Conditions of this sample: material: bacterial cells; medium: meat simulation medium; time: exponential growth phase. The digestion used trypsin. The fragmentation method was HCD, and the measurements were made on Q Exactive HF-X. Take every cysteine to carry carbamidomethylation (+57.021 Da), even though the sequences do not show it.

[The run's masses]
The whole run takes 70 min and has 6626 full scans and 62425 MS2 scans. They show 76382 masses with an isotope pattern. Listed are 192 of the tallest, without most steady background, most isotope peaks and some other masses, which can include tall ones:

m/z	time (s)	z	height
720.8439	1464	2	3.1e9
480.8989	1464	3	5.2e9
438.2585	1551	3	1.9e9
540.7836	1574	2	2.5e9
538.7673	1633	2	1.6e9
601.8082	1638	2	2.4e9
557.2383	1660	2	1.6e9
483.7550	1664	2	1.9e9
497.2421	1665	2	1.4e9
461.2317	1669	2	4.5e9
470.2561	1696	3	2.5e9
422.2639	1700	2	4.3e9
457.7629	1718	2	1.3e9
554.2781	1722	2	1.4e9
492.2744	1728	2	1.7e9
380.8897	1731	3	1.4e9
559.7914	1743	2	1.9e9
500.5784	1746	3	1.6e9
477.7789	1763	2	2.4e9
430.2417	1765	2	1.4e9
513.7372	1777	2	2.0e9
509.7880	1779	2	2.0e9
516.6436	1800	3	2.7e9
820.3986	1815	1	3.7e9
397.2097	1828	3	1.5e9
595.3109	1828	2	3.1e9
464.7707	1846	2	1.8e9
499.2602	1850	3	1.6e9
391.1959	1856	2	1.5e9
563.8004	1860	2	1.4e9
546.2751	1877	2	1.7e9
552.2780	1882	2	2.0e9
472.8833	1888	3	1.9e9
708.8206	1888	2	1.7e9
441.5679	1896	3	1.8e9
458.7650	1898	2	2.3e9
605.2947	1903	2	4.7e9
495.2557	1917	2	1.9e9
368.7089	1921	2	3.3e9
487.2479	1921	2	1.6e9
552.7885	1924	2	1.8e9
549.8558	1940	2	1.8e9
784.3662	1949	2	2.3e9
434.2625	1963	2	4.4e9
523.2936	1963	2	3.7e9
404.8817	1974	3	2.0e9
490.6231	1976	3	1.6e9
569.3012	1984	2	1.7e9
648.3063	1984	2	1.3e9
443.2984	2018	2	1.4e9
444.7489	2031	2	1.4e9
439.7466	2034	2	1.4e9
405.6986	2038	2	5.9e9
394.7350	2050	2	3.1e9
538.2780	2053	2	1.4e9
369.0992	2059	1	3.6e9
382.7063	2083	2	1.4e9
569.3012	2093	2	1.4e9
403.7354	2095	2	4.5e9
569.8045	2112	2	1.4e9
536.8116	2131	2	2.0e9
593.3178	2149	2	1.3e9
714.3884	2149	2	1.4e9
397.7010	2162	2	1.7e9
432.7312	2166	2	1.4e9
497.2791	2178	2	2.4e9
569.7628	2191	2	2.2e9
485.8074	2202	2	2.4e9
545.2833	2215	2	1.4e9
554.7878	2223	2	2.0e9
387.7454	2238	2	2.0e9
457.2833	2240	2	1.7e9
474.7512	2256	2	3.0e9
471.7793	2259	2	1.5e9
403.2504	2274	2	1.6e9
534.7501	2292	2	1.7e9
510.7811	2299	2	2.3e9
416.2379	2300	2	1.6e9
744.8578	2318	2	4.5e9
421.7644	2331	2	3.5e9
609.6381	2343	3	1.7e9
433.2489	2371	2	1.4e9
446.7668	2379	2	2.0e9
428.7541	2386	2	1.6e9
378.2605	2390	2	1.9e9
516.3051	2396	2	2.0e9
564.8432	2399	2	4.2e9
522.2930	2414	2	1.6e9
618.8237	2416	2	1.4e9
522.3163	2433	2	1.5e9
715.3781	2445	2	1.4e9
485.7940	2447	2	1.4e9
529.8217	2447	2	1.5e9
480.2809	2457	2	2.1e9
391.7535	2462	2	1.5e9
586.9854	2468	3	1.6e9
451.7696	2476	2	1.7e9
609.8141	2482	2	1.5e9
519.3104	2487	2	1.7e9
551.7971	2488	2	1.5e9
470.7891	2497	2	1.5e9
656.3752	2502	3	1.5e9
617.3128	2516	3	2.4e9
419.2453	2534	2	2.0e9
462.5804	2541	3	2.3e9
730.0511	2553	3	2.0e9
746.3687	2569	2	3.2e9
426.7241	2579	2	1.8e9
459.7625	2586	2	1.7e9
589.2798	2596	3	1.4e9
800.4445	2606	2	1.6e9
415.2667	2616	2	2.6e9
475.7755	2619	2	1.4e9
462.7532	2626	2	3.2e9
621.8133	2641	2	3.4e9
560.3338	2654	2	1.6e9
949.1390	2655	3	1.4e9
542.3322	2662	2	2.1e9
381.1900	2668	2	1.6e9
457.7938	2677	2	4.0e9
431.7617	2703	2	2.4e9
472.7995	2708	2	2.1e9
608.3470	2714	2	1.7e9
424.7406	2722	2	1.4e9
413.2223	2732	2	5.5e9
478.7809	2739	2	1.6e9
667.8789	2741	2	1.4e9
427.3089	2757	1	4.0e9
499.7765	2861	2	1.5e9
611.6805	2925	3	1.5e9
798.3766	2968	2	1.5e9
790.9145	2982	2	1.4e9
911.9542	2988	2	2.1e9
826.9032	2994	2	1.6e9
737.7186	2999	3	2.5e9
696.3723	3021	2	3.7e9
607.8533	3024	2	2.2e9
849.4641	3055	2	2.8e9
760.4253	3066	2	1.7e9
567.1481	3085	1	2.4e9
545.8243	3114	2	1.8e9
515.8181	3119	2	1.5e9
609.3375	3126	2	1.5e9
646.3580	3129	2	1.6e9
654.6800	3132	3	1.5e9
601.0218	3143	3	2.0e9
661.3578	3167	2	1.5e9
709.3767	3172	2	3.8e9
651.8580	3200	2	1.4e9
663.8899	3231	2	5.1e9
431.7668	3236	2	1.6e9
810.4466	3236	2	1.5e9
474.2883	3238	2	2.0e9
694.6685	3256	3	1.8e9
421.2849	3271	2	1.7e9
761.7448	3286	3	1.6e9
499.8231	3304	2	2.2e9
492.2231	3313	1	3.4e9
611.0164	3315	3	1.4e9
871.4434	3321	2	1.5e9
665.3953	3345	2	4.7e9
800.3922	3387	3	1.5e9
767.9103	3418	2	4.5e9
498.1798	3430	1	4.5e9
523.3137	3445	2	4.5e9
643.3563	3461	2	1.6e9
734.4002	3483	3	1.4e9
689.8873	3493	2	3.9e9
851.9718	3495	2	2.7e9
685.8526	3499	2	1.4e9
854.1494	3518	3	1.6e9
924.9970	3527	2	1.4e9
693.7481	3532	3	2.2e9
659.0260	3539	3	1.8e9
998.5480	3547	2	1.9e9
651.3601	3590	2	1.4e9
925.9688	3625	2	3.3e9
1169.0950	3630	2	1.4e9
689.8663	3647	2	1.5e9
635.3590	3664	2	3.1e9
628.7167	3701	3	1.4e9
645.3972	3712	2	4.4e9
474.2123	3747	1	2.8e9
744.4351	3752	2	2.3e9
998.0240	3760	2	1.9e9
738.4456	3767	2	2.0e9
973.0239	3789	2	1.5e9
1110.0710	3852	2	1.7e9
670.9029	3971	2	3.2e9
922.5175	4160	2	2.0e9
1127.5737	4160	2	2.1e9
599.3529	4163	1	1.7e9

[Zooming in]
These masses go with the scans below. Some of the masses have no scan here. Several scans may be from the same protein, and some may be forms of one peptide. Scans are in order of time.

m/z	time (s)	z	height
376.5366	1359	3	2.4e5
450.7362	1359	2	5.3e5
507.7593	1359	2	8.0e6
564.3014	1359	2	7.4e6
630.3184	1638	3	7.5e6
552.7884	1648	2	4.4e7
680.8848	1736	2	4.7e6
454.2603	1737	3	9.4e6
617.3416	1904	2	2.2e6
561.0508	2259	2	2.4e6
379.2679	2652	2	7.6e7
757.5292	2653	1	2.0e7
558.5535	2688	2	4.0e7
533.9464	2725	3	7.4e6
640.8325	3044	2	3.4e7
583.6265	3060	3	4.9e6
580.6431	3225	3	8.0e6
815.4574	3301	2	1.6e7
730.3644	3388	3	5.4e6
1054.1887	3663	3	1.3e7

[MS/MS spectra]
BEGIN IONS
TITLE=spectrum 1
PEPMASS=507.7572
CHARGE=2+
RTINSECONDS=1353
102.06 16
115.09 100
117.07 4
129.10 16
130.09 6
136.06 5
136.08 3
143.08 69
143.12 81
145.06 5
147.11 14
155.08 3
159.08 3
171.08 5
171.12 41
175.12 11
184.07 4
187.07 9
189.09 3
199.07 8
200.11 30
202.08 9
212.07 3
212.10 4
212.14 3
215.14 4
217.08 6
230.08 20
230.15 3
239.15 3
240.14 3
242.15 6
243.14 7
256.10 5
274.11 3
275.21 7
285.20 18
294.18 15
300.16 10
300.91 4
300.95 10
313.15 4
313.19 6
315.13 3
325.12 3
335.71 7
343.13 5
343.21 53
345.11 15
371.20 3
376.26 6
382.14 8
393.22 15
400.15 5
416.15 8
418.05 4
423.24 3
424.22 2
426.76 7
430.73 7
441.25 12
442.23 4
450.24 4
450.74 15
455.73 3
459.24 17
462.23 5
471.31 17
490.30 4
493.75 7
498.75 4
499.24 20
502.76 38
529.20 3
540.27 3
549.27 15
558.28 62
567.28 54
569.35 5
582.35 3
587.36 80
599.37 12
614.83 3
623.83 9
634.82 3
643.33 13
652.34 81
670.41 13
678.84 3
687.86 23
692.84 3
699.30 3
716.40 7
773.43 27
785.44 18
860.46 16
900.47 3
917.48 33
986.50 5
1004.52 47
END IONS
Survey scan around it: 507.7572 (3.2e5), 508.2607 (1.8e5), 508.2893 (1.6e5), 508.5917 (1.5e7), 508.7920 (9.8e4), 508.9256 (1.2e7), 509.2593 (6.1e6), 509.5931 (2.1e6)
Likeliest peptide: NDDAQKPAR 99%
Matched peaks:
| m/z | ion |
|---|---|
| 343.21 | y3 |
| 499.24 | precursor-17(2+) |
| 230.08 | b2 |
| 785.44 | y7 |
| 471.31 | y4 |
| 393.22 | y7(2+) |
| 345.11 | b3 |
| 450.74 | y8(2+) |
| 670.41 | y6 |
| 599.37 | y5 |
| 175.12 | y1 |
| 202.08 | a2 |
| 416.15 | b4 |
| 335.71 | y6(2+) |
| 498.75 | precursor-18(2+) |
| 900.47 | y8 |
| 582.35 | y5-17 |
| 212.07 | b2-18 |

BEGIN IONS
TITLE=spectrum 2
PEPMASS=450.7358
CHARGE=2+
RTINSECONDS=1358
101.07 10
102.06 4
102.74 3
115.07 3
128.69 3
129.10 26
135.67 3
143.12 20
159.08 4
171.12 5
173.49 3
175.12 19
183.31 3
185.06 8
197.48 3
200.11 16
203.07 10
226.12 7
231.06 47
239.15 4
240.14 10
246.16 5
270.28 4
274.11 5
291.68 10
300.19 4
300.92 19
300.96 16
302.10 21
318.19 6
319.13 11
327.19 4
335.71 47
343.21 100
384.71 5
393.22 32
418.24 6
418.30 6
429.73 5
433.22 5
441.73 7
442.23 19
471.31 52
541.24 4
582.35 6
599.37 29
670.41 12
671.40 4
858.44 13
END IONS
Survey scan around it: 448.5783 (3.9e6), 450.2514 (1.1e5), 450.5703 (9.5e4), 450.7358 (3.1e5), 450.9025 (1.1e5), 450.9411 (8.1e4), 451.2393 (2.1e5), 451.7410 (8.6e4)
Relative to scan 1, the neutral mass is about 114.04 Da lighter. The two peak together, so the shorter may have broken off the longer in the ion source. The peaks in common include scan 1's y1, y3, y4, y5, y6, y6(2+) and y7(2+). Moved by the same mass: that scan's b3 to 231.06 (b2 here), b4 to 302.10 (b3 here).
Likeliest peptide: DDAQKPAR 99%
Matched peaks:
| m/z | ion |
|---|---|
| 343.21 | y3 |
| 471.31 | y4 |
| 231.06 | b2 |
| 335.71 | y6(2+) |
| 393.22 | y7(2+) |
| 599.37 | y5 |
| 302.10 | b3 |
| 175.12 | y1 |
| 442.23 | precursor-17(2+) |
| 200.11 | AQ internal |
| 670.41 | y6 |
| 101.07 | imm Q |
| 203.07 | a2 |
| 291.68 | y5-17(2+) |
| 441.73 | precursor-18(2+) |
| 582.35 | y5-17 |
| 384.71 | y7-17(2+) |
| 274.11 | a3 |
| 246.16 | y2 |
| 300.19 | y5(2+) |
| 541.24 | b5-17 |
| 327.19 | y6-17(2+) |

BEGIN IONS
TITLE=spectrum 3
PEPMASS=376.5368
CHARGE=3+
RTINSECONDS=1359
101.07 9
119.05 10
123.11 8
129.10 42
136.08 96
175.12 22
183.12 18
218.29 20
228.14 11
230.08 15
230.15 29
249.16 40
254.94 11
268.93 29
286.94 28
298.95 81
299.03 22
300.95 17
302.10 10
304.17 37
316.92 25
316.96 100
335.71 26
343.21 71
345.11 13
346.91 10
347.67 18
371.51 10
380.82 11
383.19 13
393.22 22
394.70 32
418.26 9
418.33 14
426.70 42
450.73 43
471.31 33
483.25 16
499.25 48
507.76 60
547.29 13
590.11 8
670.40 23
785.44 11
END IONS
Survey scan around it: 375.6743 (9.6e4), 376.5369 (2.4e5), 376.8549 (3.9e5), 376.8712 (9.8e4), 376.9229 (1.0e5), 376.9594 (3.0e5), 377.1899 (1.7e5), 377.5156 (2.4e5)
Relative to scan 1, the neutral mass is about 113.09 Da heavier. The two peak together, so the shorter may have broken off the longer in the ion source. The peaks in common include scan 1's y1, y3, y4, y6, y6(2+), y7, y7(2+) and y8(2+).
Likeliest peptide: LNDDAQKPAR 99%
Matched peaks:
| m/z | ion |
|---|---|
| 343.21 | y3 |
| 507.76 | y9(2+) |
| 499.25 | y9-17(2+) |
| 450.73 | y8(2+) |
| 471.31 | y4 |
| 335.71 | y6(2+) |
| 670.40 | y6 |
| 175.12 | y1 |
| 393.22 | y7(2+) |
| 345.11 | NDD internal |
| 785.44 | y7 |
| 228.14 | b2 |
| 302.10 | DDA internal |
| 101.07 | imm Q |

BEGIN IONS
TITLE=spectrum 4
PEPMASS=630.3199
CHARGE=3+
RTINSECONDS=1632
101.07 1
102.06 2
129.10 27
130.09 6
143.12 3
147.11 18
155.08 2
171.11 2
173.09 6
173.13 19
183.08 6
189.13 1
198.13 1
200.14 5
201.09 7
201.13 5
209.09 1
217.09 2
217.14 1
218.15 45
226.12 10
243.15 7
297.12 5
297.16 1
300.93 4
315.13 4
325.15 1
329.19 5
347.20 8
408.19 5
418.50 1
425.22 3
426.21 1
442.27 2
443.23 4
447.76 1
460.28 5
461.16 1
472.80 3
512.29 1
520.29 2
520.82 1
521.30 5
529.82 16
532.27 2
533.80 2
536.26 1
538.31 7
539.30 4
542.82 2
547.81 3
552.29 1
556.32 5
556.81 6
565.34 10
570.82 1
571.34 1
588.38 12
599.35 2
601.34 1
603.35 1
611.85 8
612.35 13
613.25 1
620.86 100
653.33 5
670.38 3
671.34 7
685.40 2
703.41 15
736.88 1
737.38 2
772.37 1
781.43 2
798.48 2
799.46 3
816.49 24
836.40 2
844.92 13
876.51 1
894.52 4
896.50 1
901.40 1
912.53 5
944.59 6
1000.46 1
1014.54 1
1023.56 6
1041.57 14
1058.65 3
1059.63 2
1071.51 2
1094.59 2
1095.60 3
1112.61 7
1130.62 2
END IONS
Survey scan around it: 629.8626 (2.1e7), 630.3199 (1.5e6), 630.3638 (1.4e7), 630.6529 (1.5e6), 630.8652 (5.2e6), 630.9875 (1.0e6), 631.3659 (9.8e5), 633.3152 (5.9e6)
Likeliest peptide: TVSEANNELKNHYQNK 45%; alternatively something unlisted 55%
Matched peaks:
| m/z | ion |
|---|---|
| 129.10 | y1-18 |
| 173.13 | a2 |
| 147.11 | y1 |
| 844.92 | y14(2+) |
| 243.15 | y2-18 |
| 130.09 | y1-17 |
| 201.13 | b2 |
| 836.40 | y14-17(2+) |
| 737.38 | y12(2+) isotope |
| 102.06 | imm E |
| 736.88 | y12(2+) |
| 101.07 | imm Q |
| 552.29 | y4 |
Looks chimeric with: EANKLDKLEAK (2+), giving b2 201.09, y2 218.15, b3 315.13, y3 347.20, b4 443.23, y4 460.28, b5 556.32, y5 588.38, b6 671.34, y6 703.41, y7 816.49, b8 912.53, y8 944.59, b9 1041.57, b10 1112.61

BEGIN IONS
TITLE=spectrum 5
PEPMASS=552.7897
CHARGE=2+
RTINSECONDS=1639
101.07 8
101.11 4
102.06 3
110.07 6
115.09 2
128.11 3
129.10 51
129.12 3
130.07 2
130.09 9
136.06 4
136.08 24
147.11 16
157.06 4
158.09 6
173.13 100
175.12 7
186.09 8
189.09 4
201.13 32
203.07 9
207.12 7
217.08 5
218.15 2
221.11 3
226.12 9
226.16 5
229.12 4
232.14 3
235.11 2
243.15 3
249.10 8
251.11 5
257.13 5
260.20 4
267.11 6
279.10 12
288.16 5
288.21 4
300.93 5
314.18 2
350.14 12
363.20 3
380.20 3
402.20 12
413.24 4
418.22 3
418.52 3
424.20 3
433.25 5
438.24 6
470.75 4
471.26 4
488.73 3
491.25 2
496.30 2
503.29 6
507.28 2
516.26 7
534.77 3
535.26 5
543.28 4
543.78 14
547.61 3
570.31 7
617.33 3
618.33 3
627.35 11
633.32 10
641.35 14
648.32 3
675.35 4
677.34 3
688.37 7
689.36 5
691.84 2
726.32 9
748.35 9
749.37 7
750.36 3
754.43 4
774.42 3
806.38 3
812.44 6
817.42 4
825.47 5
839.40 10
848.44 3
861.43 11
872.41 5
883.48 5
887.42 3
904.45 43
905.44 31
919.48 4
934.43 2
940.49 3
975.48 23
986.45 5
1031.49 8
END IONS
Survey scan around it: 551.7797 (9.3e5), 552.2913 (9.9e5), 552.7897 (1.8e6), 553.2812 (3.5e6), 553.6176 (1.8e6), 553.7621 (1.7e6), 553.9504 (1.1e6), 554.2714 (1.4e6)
Likeliest peptide: TVSEANNELK 99%
Matched peaks:
| m/z | ion |
|---|---|
| 173.13 | a2 |
| 129.10 | y1-18 |
| 904.45 | y8 |
| 201.13 | b2 |
| 147.11 | y1 |
| 543.78 | precursor-18(2+) |
| 130.09 | y1-17 |
| 688.37 | y6 |
| 503.29 | y4 |
| 288.16 | b3 |
| 260.20 | y2 |
| 101.11 | imm K |
| 817.42 | y7 |
| 887.42 | y8-17 |
| 102.06 | imm E |

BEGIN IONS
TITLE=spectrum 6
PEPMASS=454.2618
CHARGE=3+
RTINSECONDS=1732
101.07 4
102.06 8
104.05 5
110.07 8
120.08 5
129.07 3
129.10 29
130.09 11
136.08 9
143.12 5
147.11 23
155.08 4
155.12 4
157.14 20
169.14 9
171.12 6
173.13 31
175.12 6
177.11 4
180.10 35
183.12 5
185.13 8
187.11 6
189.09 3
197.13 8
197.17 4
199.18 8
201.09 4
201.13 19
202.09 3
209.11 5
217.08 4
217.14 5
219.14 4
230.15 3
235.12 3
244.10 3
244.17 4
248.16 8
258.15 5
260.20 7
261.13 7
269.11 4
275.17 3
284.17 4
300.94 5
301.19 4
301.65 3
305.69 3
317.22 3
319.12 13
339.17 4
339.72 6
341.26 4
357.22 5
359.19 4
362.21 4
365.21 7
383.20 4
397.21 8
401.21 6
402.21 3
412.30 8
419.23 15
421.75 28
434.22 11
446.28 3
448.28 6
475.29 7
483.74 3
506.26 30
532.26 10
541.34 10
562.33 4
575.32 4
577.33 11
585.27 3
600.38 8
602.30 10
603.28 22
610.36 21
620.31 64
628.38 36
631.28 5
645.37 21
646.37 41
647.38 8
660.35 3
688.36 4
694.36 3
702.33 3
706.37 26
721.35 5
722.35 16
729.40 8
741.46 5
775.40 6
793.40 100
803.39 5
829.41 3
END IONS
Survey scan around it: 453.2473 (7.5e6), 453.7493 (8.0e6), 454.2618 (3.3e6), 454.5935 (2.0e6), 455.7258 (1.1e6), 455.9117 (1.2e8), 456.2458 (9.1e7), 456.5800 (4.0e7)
Likeliest peptide: KVLAESINSGNTK 90%
Matched peaks:
| m/z | ion |
|---|---|
| 620.31 | y6 |
| 628.38 | b6 |
| 506.26 | y5 |
| 129.10 | y1-18 |
| 147.11 | y1 |
| 603.28 | y6-17 |
| 610.36 | b6-18 |
| 419.23 | y4 |
| 130.09 | y1-17 |
| 541.34 | b5 |
| 602.30 | y6-18 |
| 248.16 | y2 |
| 600.38 | a6 |
| 102.06 | imm E |
| 412.30 | b4 |
| 401.21 | LAES internal |
| 803.39 | y8-17 |
| 741.46 | b7 |
| 341.26 | b3 |
| 362.21 | y3 |
| 305.69 | b6-18(2+) |
| 230.15 | y2-18 |
| 402.21 | y4-17 |
| 301.65 | y6-18(2+) |
Looks chimeric with: ISEESTLK (2+), giving b2 201.13, y2 260.20, y4 448.28, y5 577.33, y6 706.37, y7 793.40

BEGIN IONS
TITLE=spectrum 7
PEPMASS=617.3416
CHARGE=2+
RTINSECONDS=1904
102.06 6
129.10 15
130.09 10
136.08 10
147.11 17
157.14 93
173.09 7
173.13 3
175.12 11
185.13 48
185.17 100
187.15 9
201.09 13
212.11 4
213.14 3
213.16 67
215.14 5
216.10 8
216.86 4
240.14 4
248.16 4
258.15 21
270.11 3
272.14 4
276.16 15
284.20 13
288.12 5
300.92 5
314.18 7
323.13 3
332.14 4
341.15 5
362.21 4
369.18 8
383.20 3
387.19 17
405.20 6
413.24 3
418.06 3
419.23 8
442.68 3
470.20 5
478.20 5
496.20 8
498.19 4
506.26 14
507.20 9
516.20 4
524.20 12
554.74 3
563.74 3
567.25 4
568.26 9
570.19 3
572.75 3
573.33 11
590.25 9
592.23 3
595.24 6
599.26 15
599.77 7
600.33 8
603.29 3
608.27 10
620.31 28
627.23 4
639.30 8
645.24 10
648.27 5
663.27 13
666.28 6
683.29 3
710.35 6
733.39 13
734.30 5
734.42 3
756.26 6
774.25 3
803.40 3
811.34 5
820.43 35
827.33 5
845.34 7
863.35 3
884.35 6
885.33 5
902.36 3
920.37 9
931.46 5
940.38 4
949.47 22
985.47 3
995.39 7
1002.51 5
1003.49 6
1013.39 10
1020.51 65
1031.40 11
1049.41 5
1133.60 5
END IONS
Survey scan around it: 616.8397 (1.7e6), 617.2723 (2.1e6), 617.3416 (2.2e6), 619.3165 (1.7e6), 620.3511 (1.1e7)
Likeliest peptide: VLAESINSGNTK with an M+1 precursor 99%
Matched peaks:
| m/z | ion |
|---|---|
| 185.17 | a2 |
| 213.16 | b2 |
| 1020.51 | y10 |
| 820.43 | y8 |
| 620.31 | y6 |
| 949.47 | y9 |
| 147.11 | y1 |
| 129.10 | y1-18 |
| 506.26 | y5 |
| 284.20 | b3 |
| 733.39 | y7 |
| 130.09 | y1-17 |
| 419.23 | y4 |
| 314.18 | LAE internal |
| 102.06 | imm E |
| 1003.49 | y10-17 |
| 931.46 | y9-18 |
| 288.12 | AES internal |
| 1002.51 | y10-18 |
| 1133.60 | y11 |
| 362.21 | y3 |
| 248.16 | y2 |
| 603.29 | y6-17 |
| 270.11 | AES-18 internal |
| 413.24 | b4 |
| 803.40 | y8-17 |

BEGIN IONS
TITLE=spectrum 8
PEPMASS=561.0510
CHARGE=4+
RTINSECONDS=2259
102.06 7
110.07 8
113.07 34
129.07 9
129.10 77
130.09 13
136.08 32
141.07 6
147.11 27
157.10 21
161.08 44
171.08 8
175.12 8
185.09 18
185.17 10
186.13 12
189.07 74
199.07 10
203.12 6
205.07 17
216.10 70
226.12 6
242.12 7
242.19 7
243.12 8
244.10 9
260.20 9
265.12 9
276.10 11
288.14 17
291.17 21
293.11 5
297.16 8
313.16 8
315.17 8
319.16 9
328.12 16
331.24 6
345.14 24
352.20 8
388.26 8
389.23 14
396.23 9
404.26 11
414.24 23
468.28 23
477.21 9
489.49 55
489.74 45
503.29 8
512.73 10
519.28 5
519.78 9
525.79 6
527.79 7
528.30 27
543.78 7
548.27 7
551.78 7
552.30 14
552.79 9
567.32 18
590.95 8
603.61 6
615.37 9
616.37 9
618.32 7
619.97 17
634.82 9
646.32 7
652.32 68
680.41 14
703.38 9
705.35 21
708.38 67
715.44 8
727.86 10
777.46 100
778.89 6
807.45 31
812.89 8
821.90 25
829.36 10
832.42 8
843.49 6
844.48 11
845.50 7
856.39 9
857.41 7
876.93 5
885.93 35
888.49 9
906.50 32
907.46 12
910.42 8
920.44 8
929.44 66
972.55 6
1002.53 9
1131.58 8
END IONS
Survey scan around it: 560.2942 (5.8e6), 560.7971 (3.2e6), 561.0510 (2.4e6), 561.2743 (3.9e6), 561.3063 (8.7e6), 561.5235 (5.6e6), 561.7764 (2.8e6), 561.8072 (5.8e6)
Likeliest peptide: IKLETSYQKPTVM(ox)SDDAGLK with an M+1 precursor 90%
Matched peaks:
| m/z | ion |
|---|---|
| 129.10 | y1-18 |
| 136.08 | imm Y |
| 147.11 | y1 |
| 705.35 | y7 |
| 130.09 | y1-17 |
| 260.20 | y2 |
| 503.29 | y5 |
| 388.26 | y4 |
| 102.06 | imm E |
| 618.32 | y6 |
| 242.19 | b2 |

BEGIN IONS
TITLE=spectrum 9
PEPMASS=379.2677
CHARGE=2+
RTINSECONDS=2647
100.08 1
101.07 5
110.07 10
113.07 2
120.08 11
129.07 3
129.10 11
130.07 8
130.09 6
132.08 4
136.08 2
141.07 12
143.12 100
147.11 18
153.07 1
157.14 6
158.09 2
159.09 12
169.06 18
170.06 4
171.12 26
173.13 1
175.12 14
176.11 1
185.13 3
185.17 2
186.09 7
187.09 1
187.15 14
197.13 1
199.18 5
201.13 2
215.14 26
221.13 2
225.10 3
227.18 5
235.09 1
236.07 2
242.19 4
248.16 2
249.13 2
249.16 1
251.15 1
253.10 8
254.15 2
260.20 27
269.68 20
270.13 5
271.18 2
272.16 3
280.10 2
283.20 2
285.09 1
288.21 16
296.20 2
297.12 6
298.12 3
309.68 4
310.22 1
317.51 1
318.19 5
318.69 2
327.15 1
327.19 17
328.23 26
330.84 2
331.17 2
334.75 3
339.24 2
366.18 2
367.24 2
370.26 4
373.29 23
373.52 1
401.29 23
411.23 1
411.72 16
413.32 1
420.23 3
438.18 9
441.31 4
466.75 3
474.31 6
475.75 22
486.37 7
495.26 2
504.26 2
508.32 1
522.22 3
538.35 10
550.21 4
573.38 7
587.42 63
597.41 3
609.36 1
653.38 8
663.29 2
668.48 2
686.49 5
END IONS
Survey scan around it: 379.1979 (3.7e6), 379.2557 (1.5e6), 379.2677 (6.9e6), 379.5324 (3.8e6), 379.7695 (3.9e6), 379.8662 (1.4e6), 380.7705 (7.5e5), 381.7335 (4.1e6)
Likeliest peptide: AVTIILK 95%
Matched peaks:
| m/z | ion |
|---|---|
| 143.12 | a2 |
| 587.42 | y5 |
| 260.20 | y2 |
| 171.12 | b2 |
| 328.23 | TII internal |
| 373.29 | y3 |
| 147.11 | y1 |
| 129.10 | y1-18 |
| 486.37 | y4 |
| 130.09 | y1-17 |
| 686.49 | y6 |
| 242.19 | y2-18 |
| 370.26 | precursor-18(2+) |
| 441.31 | TIIL internal |
| 272.16 | b3 |
| 334.75 | y6-18(2+) |
| 668.48 | y6-18 |
| 254.15 | b3-18 |
| 367.24 | b4-18 |
| 310.22 | TII-18 internal |

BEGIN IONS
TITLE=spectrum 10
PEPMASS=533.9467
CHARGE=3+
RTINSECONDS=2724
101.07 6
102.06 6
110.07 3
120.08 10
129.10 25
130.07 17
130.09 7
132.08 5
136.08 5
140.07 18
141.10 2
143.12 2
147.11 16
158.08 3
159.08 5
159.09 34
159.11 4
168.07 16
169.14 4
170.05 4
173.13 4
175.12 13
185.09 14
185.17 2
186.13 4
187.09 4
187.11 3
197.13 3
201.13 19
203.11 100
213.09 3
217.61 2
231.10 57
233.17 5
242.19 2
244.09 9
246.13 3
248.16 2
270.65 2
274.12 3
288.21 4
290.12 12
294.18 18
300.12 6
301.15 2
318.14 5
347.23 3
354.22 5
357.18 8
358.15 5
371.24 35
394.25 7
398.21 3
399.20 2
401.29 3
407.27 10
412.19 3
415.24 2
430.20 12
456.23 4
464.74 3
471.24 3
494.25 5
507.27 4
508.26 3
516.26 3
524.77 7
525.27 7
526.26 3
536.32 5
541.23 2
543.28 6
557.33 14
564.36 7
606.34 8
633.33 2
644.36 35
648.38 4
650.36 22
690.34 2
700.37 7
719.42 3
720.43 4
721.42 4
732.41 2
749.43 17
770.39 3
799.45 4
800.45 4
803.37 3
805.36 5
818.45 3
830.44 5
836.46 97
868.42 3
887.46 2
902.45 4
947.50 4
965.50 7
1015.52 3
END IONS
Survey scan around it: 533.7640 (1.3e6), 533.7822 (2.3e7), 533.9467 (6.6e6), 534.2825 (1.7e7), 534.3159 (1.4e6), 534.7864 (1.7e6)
Likeliest peptide: LKNDQNGWSWPVR 99%
Matched peaks:
| m/z | ion |
|---|---|
| 371.24 | y3 |
| 644.36 | y5 |
| 159.09 | imm W |
| 557.33 | y4 |
| 175.12 | y1 |
| 101.07 | imm Q |
| 354.22 | y3-17 |
| 830.44 | y6 |
| 186.13 | y3(2+) |
| 770.39 | b7 |
| 887.46 | y7 |
| 270.65 | y4-17(2+) |
| 242.19 | b2 |
Looks chimeric with: TESVNELFK (2+), giving y1 147.11, b2 231.10, y2 294.18, y3 407.27, y4 536.32, y5 650.36, y6 749.43, y7 836.46, y8 965.50

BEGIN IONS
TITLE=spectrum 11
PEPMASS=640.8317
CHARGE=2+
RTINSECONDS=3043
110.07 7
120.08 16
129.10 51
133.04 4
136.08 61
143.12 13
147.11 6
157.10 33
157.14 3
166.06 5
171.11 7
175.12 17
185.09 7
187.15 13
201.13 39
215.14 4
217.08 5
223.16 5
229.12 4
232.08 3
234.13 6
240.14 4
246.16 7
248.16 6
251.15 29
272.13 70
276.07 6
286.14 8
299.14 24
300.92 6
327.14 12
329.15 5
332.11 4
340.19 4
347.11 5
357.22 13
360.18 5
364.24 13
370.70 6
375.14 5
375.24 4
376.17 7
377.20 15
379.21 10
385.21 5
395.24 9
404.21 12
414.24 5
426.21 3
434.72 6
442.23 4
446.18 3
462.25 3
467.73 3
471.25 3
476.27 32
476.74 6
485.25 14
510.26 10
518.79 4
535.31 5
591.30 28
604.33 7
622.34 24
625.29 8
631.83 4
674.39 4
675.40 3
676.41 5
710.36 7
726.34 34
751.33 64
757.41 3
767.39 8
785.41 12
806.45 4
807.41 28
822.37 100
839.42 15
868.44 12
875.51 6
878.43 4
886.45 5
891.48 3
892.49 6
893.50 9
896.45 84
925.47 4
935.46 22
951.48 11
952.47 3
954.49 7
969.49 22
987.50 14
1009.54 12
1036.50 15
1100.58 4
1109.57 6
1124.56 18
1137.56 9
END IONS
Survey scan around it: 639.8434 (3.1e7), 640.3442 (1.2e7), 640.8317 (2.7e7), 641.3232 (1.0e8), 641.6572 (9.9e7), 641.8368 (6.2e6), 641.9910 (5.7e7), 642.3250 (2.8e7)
Likeliest peptide: GVDIGITDDFTK 99%
Matched peaks:
| m/z | ion |
|---|---|
| 896.45 | y8 |
| 272.13 | b3 |
| 129.10 | a2 |
| 726.34 | y6 |
| 157.10 | b2 |
| 1124.56 | y10 |
| 120.08 | imm F |
| 839.42 | y7 |
| 357.22 | a4 |
| 1009.54 | y9 |
| 510.26 | y4 |
| 395.24 | y3 |
| 625.29 | y5 |
| 286.14 | DIG internal |
| 248.16 | y2 |
| 147.11 | y1 |
| 414.24 | a5 |
| 385.21 | b4 |
| 332.11 | TDD internal |
| 442.23 | b5 |
| 878.43 | y8-18 |
| 631.83 | precursor-18(2+) |
Looks chimeric with: YYFPGYDSLR (2+), giving y1 175.12, b2 327.14, y3 375.24, y6 710.36, y7 807.41, y8 954.49

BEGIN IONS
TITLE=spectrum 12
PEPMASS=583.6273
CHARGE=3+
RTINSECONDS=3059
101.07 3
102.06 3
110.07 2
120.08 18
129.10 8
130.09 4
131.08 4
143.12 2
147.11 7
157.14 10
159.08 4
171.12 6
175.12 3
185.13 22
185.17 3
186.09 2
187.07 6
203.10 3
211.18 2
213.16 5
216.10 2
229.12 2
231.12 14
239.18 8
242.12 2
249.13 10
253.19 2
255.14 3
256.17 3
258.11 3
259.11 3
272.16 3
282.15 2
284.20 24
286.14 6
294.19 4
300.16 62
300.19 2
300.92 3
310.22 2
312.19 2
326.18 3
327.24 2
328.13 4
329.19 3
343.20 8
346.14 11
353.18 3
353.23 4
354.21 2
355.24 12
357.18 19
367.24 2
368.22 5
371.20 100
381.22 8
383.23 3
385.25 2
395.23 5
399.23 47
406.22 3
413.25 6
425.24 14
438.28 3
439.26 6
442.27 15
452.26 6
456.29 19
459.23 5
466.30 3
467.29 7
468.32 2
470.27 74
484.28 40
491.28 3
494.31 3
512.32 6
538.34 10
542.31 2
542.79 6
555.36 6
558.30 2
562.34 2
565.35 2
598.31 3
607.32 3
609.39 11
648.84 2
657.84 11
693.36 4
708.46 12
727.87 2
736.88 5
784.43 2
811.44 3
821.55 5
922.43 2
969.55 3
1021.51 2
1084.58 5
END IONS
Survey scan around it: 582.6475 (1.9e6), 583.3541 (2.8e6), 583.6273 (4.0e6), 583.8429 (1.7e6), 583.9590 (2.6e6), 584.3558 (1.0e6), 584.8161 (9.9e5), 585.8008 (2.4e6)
Likeliest peptide: EFSATEN(deam)GKELFTFK 90%
Matched peaks:
| m/z | ion |
|---|---|
| 120.08 | imm F |
| 657.84 | y11(2+) |
| 346.14 | b3-18 |
| 249.13 | a2 |
| 129.10 | y1-18 |
| 147.11 | y1 |
| 542.79 | y9(2+) |
| 736.88 | y13(2+) |
| 1084.58 | y9 |
| 395.23 | y3 |
| 693.36 | y12(2+) |
| 130.09 | y1-17 |
| 294.19 | y2 |
| 598.31 | y10-18(2+) |
| 259.11 | b2-18 |
| 607.32 | y10(2+) |
| 969.55 | y8 |
| 102.06 | a1 |
| 784.43 | y6 |
| 542.31 | y4 |
| 727.87 | y13-18(2+) |
| 648.84 | y11-18(2+) |

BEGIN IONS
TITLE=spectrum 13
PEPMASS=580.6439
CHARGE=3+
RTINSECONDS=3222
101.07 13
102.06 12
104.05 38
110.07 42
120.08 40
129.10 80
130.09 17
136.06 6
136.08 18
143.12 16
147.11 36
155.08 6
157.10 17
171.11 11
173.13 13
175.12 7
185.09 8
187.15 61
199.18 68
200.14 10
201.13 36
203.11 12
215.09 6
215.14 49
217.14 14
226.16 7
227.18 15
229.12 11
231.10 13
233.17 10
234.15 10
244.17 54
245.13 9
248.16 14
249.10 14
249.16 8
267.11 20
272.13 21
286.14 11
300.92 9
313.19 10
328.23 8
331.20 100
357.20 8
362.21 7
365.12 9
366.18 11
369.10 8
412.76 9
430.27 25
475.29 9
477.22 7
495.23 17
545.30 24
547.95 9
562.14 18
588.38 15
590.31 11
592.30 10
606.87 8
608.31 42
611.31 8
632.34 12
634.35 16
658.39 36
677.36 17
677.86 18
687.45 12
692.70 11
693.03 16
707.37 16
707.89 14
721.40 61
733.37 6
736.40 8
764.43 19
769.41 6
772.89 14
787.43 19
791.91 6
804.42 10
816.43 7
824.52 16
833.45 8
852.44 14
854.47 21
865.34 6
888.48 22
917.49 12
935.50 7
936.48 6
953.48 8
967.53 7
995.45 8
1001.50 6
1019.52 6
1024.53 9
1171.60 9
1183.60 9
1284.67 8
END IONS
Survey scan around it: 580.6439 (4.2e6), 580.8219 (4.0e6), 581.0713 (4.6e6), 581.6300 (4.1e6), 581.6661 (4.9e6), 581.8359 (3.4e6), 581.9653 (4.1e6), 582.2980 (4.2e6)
Likeliest peptide: GVDIGITDDFTKDLTK with an M+2 precursor 85%; alternatively something unlisted 15%
Matched peaks:
| m/z | ion |
|---|---|
| 129.10 | a2 |
| 120.08 | imm F |
| 147.11 | y1 |
| 272.13 | b3 |
| 677.86 | y12(2+) isotope |
| 677.36 | y12(2+) |
| 130.09 | y1-17 |
| 157.10 | b2 |
| 248.16 | y2 |
| 592.30 | y10(2+) |
| 1183.60 | y10 |
| 967.53 | y8 |

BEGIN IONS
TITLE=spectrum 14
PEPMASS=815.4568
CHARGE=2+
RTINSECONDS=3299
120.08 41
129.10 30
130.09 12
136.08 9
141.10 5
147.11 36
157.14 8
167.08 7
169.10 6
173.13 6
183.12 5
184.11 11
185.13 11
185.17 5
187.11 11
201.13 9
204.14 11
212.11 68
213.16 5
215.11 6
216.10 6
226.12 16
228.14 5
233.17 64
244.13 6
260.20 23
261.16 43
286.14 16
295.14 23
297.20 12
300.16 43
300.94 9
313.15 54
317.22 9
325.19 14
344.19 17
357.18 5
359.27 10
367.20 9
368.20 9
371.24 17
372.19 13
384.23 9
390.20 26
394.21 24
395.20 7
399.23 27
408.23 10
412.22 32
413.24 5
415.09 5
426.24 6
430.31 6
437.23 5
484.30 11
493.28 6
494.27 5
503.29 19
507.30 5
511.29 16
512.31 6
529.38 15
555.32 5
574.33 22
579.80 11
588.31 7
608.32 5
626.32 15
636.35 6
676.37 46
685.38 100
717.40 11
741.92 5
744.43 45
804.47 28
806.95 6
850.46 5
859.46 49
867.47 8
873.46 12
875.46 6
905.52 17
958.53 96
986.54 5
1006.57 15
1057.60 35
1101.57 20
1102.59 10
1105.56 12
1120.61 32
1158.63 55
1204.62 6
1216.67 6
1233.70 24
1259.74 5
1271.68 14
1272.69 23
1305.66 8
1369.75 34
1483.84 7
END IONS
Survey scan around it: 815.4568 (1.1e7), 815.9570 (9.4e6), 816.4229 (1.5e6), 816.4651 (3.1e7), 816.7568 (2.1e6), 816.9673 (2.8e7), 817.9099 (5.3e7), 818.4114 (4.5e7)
Likeliest peptide: FLPNTVVDGLAIENK 99%
Matched peaks:
| m/z | ion |
|---|---|
| 685.38 | y13(2+) |
| 958.53 | y9 |
| 212.11 | PN internal |
| 233.17 | a2 |
| 313.15 | PNT internal |
| 859.46 | y8 |
| 676.37 | y13-18(2+) |
| 744.43 | y7 |
| 261.16 | b2 |
| 120.08 | imm F |
| 147.11 | y1 |
| 1057.60 | y10 |
| 1369.75 | b13 |
| 412.22 | PNTV internal |
| 129.10 | y1-18 |
| 390.20 | y3 |
| 295.14 | PNT-18 internal |
| 1272.69 | y12 |
| 574.33 | y5 |
| 503.29 | y4 |
| 511.29 | PNTVV internal |
| 286.14 | DGL internal |
| 626.32 | PNTVVD internal |
| 325.19 | LPN internal |
| 372.19 | y3-18 |
| 130.09 | y1-17 |
| 185.13 | LA internal |
| 184.11 | PN-28 internal |
| 187.11 | VD-28 internal |
| 201.13 | TV internal |
| 157.14 | LA-28 internal |
| 426.24 | LPNT internal |
| 215.11 | VD internal |
| 173.13 | TV-28 internal |
| 216.10 | NT internal |
| 244.13 | y2-17 |
| 741.92 | y14(2+) |
| 183.12 | TV-18 internal |
| 357.18 | IEN internal |
Looks chimeric with: RVDLPYEIDGIVIK (2+), giving y2 260.20, y3 359.27, b4 484.30, y5 529.38, b7 873.46, b8 986.54, b9 1101.57, y11 1259.74, b11 1271.68

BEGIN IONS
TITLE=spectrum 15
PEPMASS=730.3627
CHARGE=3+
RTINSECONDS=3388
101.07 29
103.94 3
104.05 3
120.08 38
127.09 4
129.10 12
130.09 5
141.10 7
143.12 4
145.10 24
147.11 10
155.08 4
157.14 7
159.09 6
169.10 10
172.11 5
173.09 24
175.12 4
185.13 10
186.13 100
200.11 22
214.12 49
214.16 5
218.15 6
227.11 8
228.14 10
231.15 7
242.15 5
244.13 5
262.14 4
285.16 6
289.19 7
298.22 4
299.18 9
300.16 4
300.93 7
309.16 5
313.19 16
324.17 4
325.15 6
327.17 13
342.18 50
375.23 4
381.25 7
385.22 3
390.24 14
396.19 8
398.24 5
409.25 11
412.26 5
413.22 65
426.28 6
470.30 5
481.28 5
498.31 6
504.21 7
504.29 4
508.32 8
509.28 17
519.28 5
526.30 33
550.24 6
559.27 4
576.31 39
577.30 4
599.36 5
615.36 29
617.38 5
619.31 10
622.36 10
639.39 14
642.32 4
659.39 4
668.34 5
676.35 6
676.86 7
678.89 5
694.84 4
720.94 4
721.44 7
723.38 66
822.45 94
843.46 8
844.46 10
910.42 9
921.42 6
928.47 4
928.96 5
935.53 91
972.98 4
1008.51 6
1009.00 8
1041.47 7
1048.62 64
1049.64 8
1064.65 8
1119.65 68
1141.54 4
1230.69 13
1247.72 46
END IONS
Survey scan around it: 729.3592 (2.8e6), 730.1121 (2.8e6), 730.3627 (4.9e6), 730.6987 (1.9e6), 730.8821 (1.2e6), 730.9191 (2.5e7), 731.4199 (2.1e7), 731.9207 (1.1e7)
Likeliest peptide: TAAGFTIEKEVMGDTFDLDK with an M+1 precursor 65%; alternatively something unlisted 35%
Matched peaks:
| m/z | ion |
|---|---|
| 120.08 | imm F |
| 173.09 | b2 |
| 145.10 | a2 |
| 129.10 | y1-18 |
| 147.11 | y1 |
| 619.31 | y5-18 |
| 910.42 | y8 |
| 1009.00 | y18(2+) isotope |
| 1041.47 | y9 |
| 1008.51 | y18(2+) |
| 244.13 | b3 |
| 130.09 | y1-17 |
| 668.34 | b13(2+) |
| 972.98 | y17(2+) |
| 155.08 | b2-18 |
| 375.23 | y3 |
| 262.14 | y2 |
| 104.05 | imm M |

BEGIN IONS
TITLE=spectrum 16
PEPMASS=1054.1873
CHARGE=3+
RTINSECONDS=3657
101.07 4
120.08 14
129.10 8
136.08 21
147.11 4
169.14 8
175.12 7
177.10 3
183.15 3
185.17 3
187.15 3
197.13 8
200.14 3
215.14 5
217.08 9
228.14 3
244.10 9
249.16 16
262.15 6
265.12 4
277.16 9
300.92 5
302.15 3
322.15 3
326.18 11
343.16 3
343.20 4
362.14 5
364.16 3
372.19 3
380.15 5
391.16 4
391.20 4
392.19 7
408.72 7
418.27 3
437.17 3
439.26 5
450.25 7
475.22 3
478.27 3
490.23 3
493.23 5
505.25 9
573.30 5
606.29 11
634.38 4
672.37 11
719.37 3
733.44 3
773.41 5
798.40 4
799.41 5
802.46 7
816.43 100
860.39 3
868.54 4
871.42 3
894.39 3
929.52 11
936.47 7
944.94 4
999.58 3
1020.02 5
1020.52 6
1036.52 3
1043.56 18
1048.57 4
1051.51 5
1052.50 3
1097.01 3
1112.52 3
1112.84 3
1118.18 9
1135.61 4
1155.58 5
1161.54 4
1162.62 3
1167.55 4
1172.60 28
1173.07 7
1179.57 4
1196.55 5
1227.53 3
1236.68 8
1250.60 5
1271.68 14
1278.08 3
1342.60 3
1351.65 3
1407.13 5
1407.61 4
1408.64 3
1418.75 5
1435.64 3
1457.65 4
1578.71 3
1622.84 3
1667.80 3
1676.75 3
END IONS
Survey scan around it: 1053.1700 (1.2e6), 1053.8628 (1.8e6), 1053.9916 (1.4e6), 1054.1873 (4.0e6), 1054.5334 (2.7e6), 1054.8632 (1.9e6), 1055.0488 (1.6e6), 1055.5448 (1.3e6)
Likeliest peptide: SELKDVTYDQATFDQFVENLPLTNESR with an M+1 precursor 95%
Matched peaks:
| m/z | ion |
|---|---|
| 816.43 | y7 |
| 1172.60 | y10 |
| 136.08 | imm Y |
| 1043.56 | y9 |
| 120.08 | imm F |
| 1271.68 | y11 |
| 672.37 | b6 |
| 606.29 | y5 |
| 929.52 | y8 |
| 217.08 | b2 |
| 505.25 | y4 |
| 244.10 | DQ internal |
| 197.13 | LT-18 internal |
| 408.72 | y7(2+) |
| 936.47 | b8 |
| 175.12 | y1 |
| 262.15 | y2 |
| 215.14 | LT internal |
| 380.15 | TYD internal |
| 573.30 | b5 |
| 1155.58 | y10-17 |
| 773.41 | b7 |
| 1250.60 | b11 |
| 362.14 | TYD-18 internal |
| 1051.51 | b9 |
| 799.41 | y7-17 |
| 1418.75 | y12 |
| 944.94 | b16(2+) |
| 265.12 | TY internal |
| 1161.54 | b10-18 |
| 391.20 | y3 |
| 343.20 | KDV internal |
| 1179.57 | b10 |
| 101.07 | imm Q |
| 187.15 | LT-28 internal |
| 228.14 | NL internal |
| 871.42 | b15(2+) |
| 1351.65 | b12 |
| 719.37 | y6 |
| 200.14 | NL-28 internal |
| 364.16 | TFD internal |
| 490.23 | DQFV internal |
| 343.16 | VEN internal |

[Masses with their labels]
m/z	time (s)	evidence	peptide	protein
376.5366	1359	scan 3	LNDDAQKPAR	argS
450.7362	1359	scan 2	DDAQKPAR	argS
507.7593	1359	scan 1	NDDAQKPAR	argS
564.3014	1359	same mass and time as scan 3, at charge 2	LNDDAQKPAR	argS
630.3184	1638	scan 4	TVSEANNELKNHYQNK (only a guess)	L,D-transpeptidase family protein (A0AAW9JY63), if the peptide is right
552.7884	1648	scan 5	TVSEANNELK	L,D-transpeptidase family protein (A0AAW9JY63)
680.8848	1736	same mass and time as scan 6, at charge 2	KVLAESINSGNTK	L,D-transpeptidase family protein (A0AAW9JY63)
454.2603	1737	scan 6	KVLAESINSGNTK	L,D-transpeptidase family protein (A0AAW9JY63)
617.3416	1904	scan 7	VLAESINSGNTK with an M+1 precursor	L,D-transpeptidase family protein (A0AAW9JY63)
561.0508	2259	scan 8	IKLETSYQKPTVM(ox)SDDAGLK with an M+1 precursor	L,D-transpeptidase family protein (A0AAW9JY63)
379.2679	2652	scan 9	AVTIILK	argS
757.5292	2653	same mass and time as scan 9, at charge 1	AVTIILK	argS
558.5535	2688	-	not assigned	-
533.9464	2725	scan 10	LKNDQNGWSWPVR	L,D-transpeptidase family protein (A0AAW9JY63)
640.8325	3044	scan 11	GVDIGITDDFTK	L,D-transpeptidase family protein (A0AAW9JY63)
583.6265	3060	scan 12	EFSATEN(deam)GKELFTFK	L,D-transpeptidase family protein (A0AAW9JY63)
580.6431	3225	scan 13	GVDIGITDDFTKDLTK with an M+2 precursor	L,D-transpeptidase family protein (A0AAW9JY63)
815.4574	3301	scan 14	FLPNTVVDGLAIENK	L,D-transpeptidase family protein (A0AAW9JY63)
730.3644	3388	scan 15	TAAGFTIEKEVMGDTFDLDK with an M+1 precursor (uncertain)	L,D-transpeptidase family protein (A0AAW9JY63), if the peptide is right
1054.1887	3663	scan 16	SELKDVTYDQATFDQFVENLPLTNESR with an M+1 precursor	L,D-transpeptidase family protein (A0AAW9JY63)

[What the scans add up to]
- Scans 1, 2, 3 and 9: 4 peptides of Arginine--tRNA ligase (argS, A0AAW9K761). These scans cover residues 528-537 and 543-549 of its 563 residues.
- Scans 5, 6, 7, 8, 10, 11, 12, 13, 14 and 16: 10 peptides of L,D-transpeptidase family protein (RAK27_03105, A0AAW9JY63). These scans cover residues 33-57, 64-107, 116-142 and 175-207 of its 451 residues. Scans 4 and 15 may belong here too.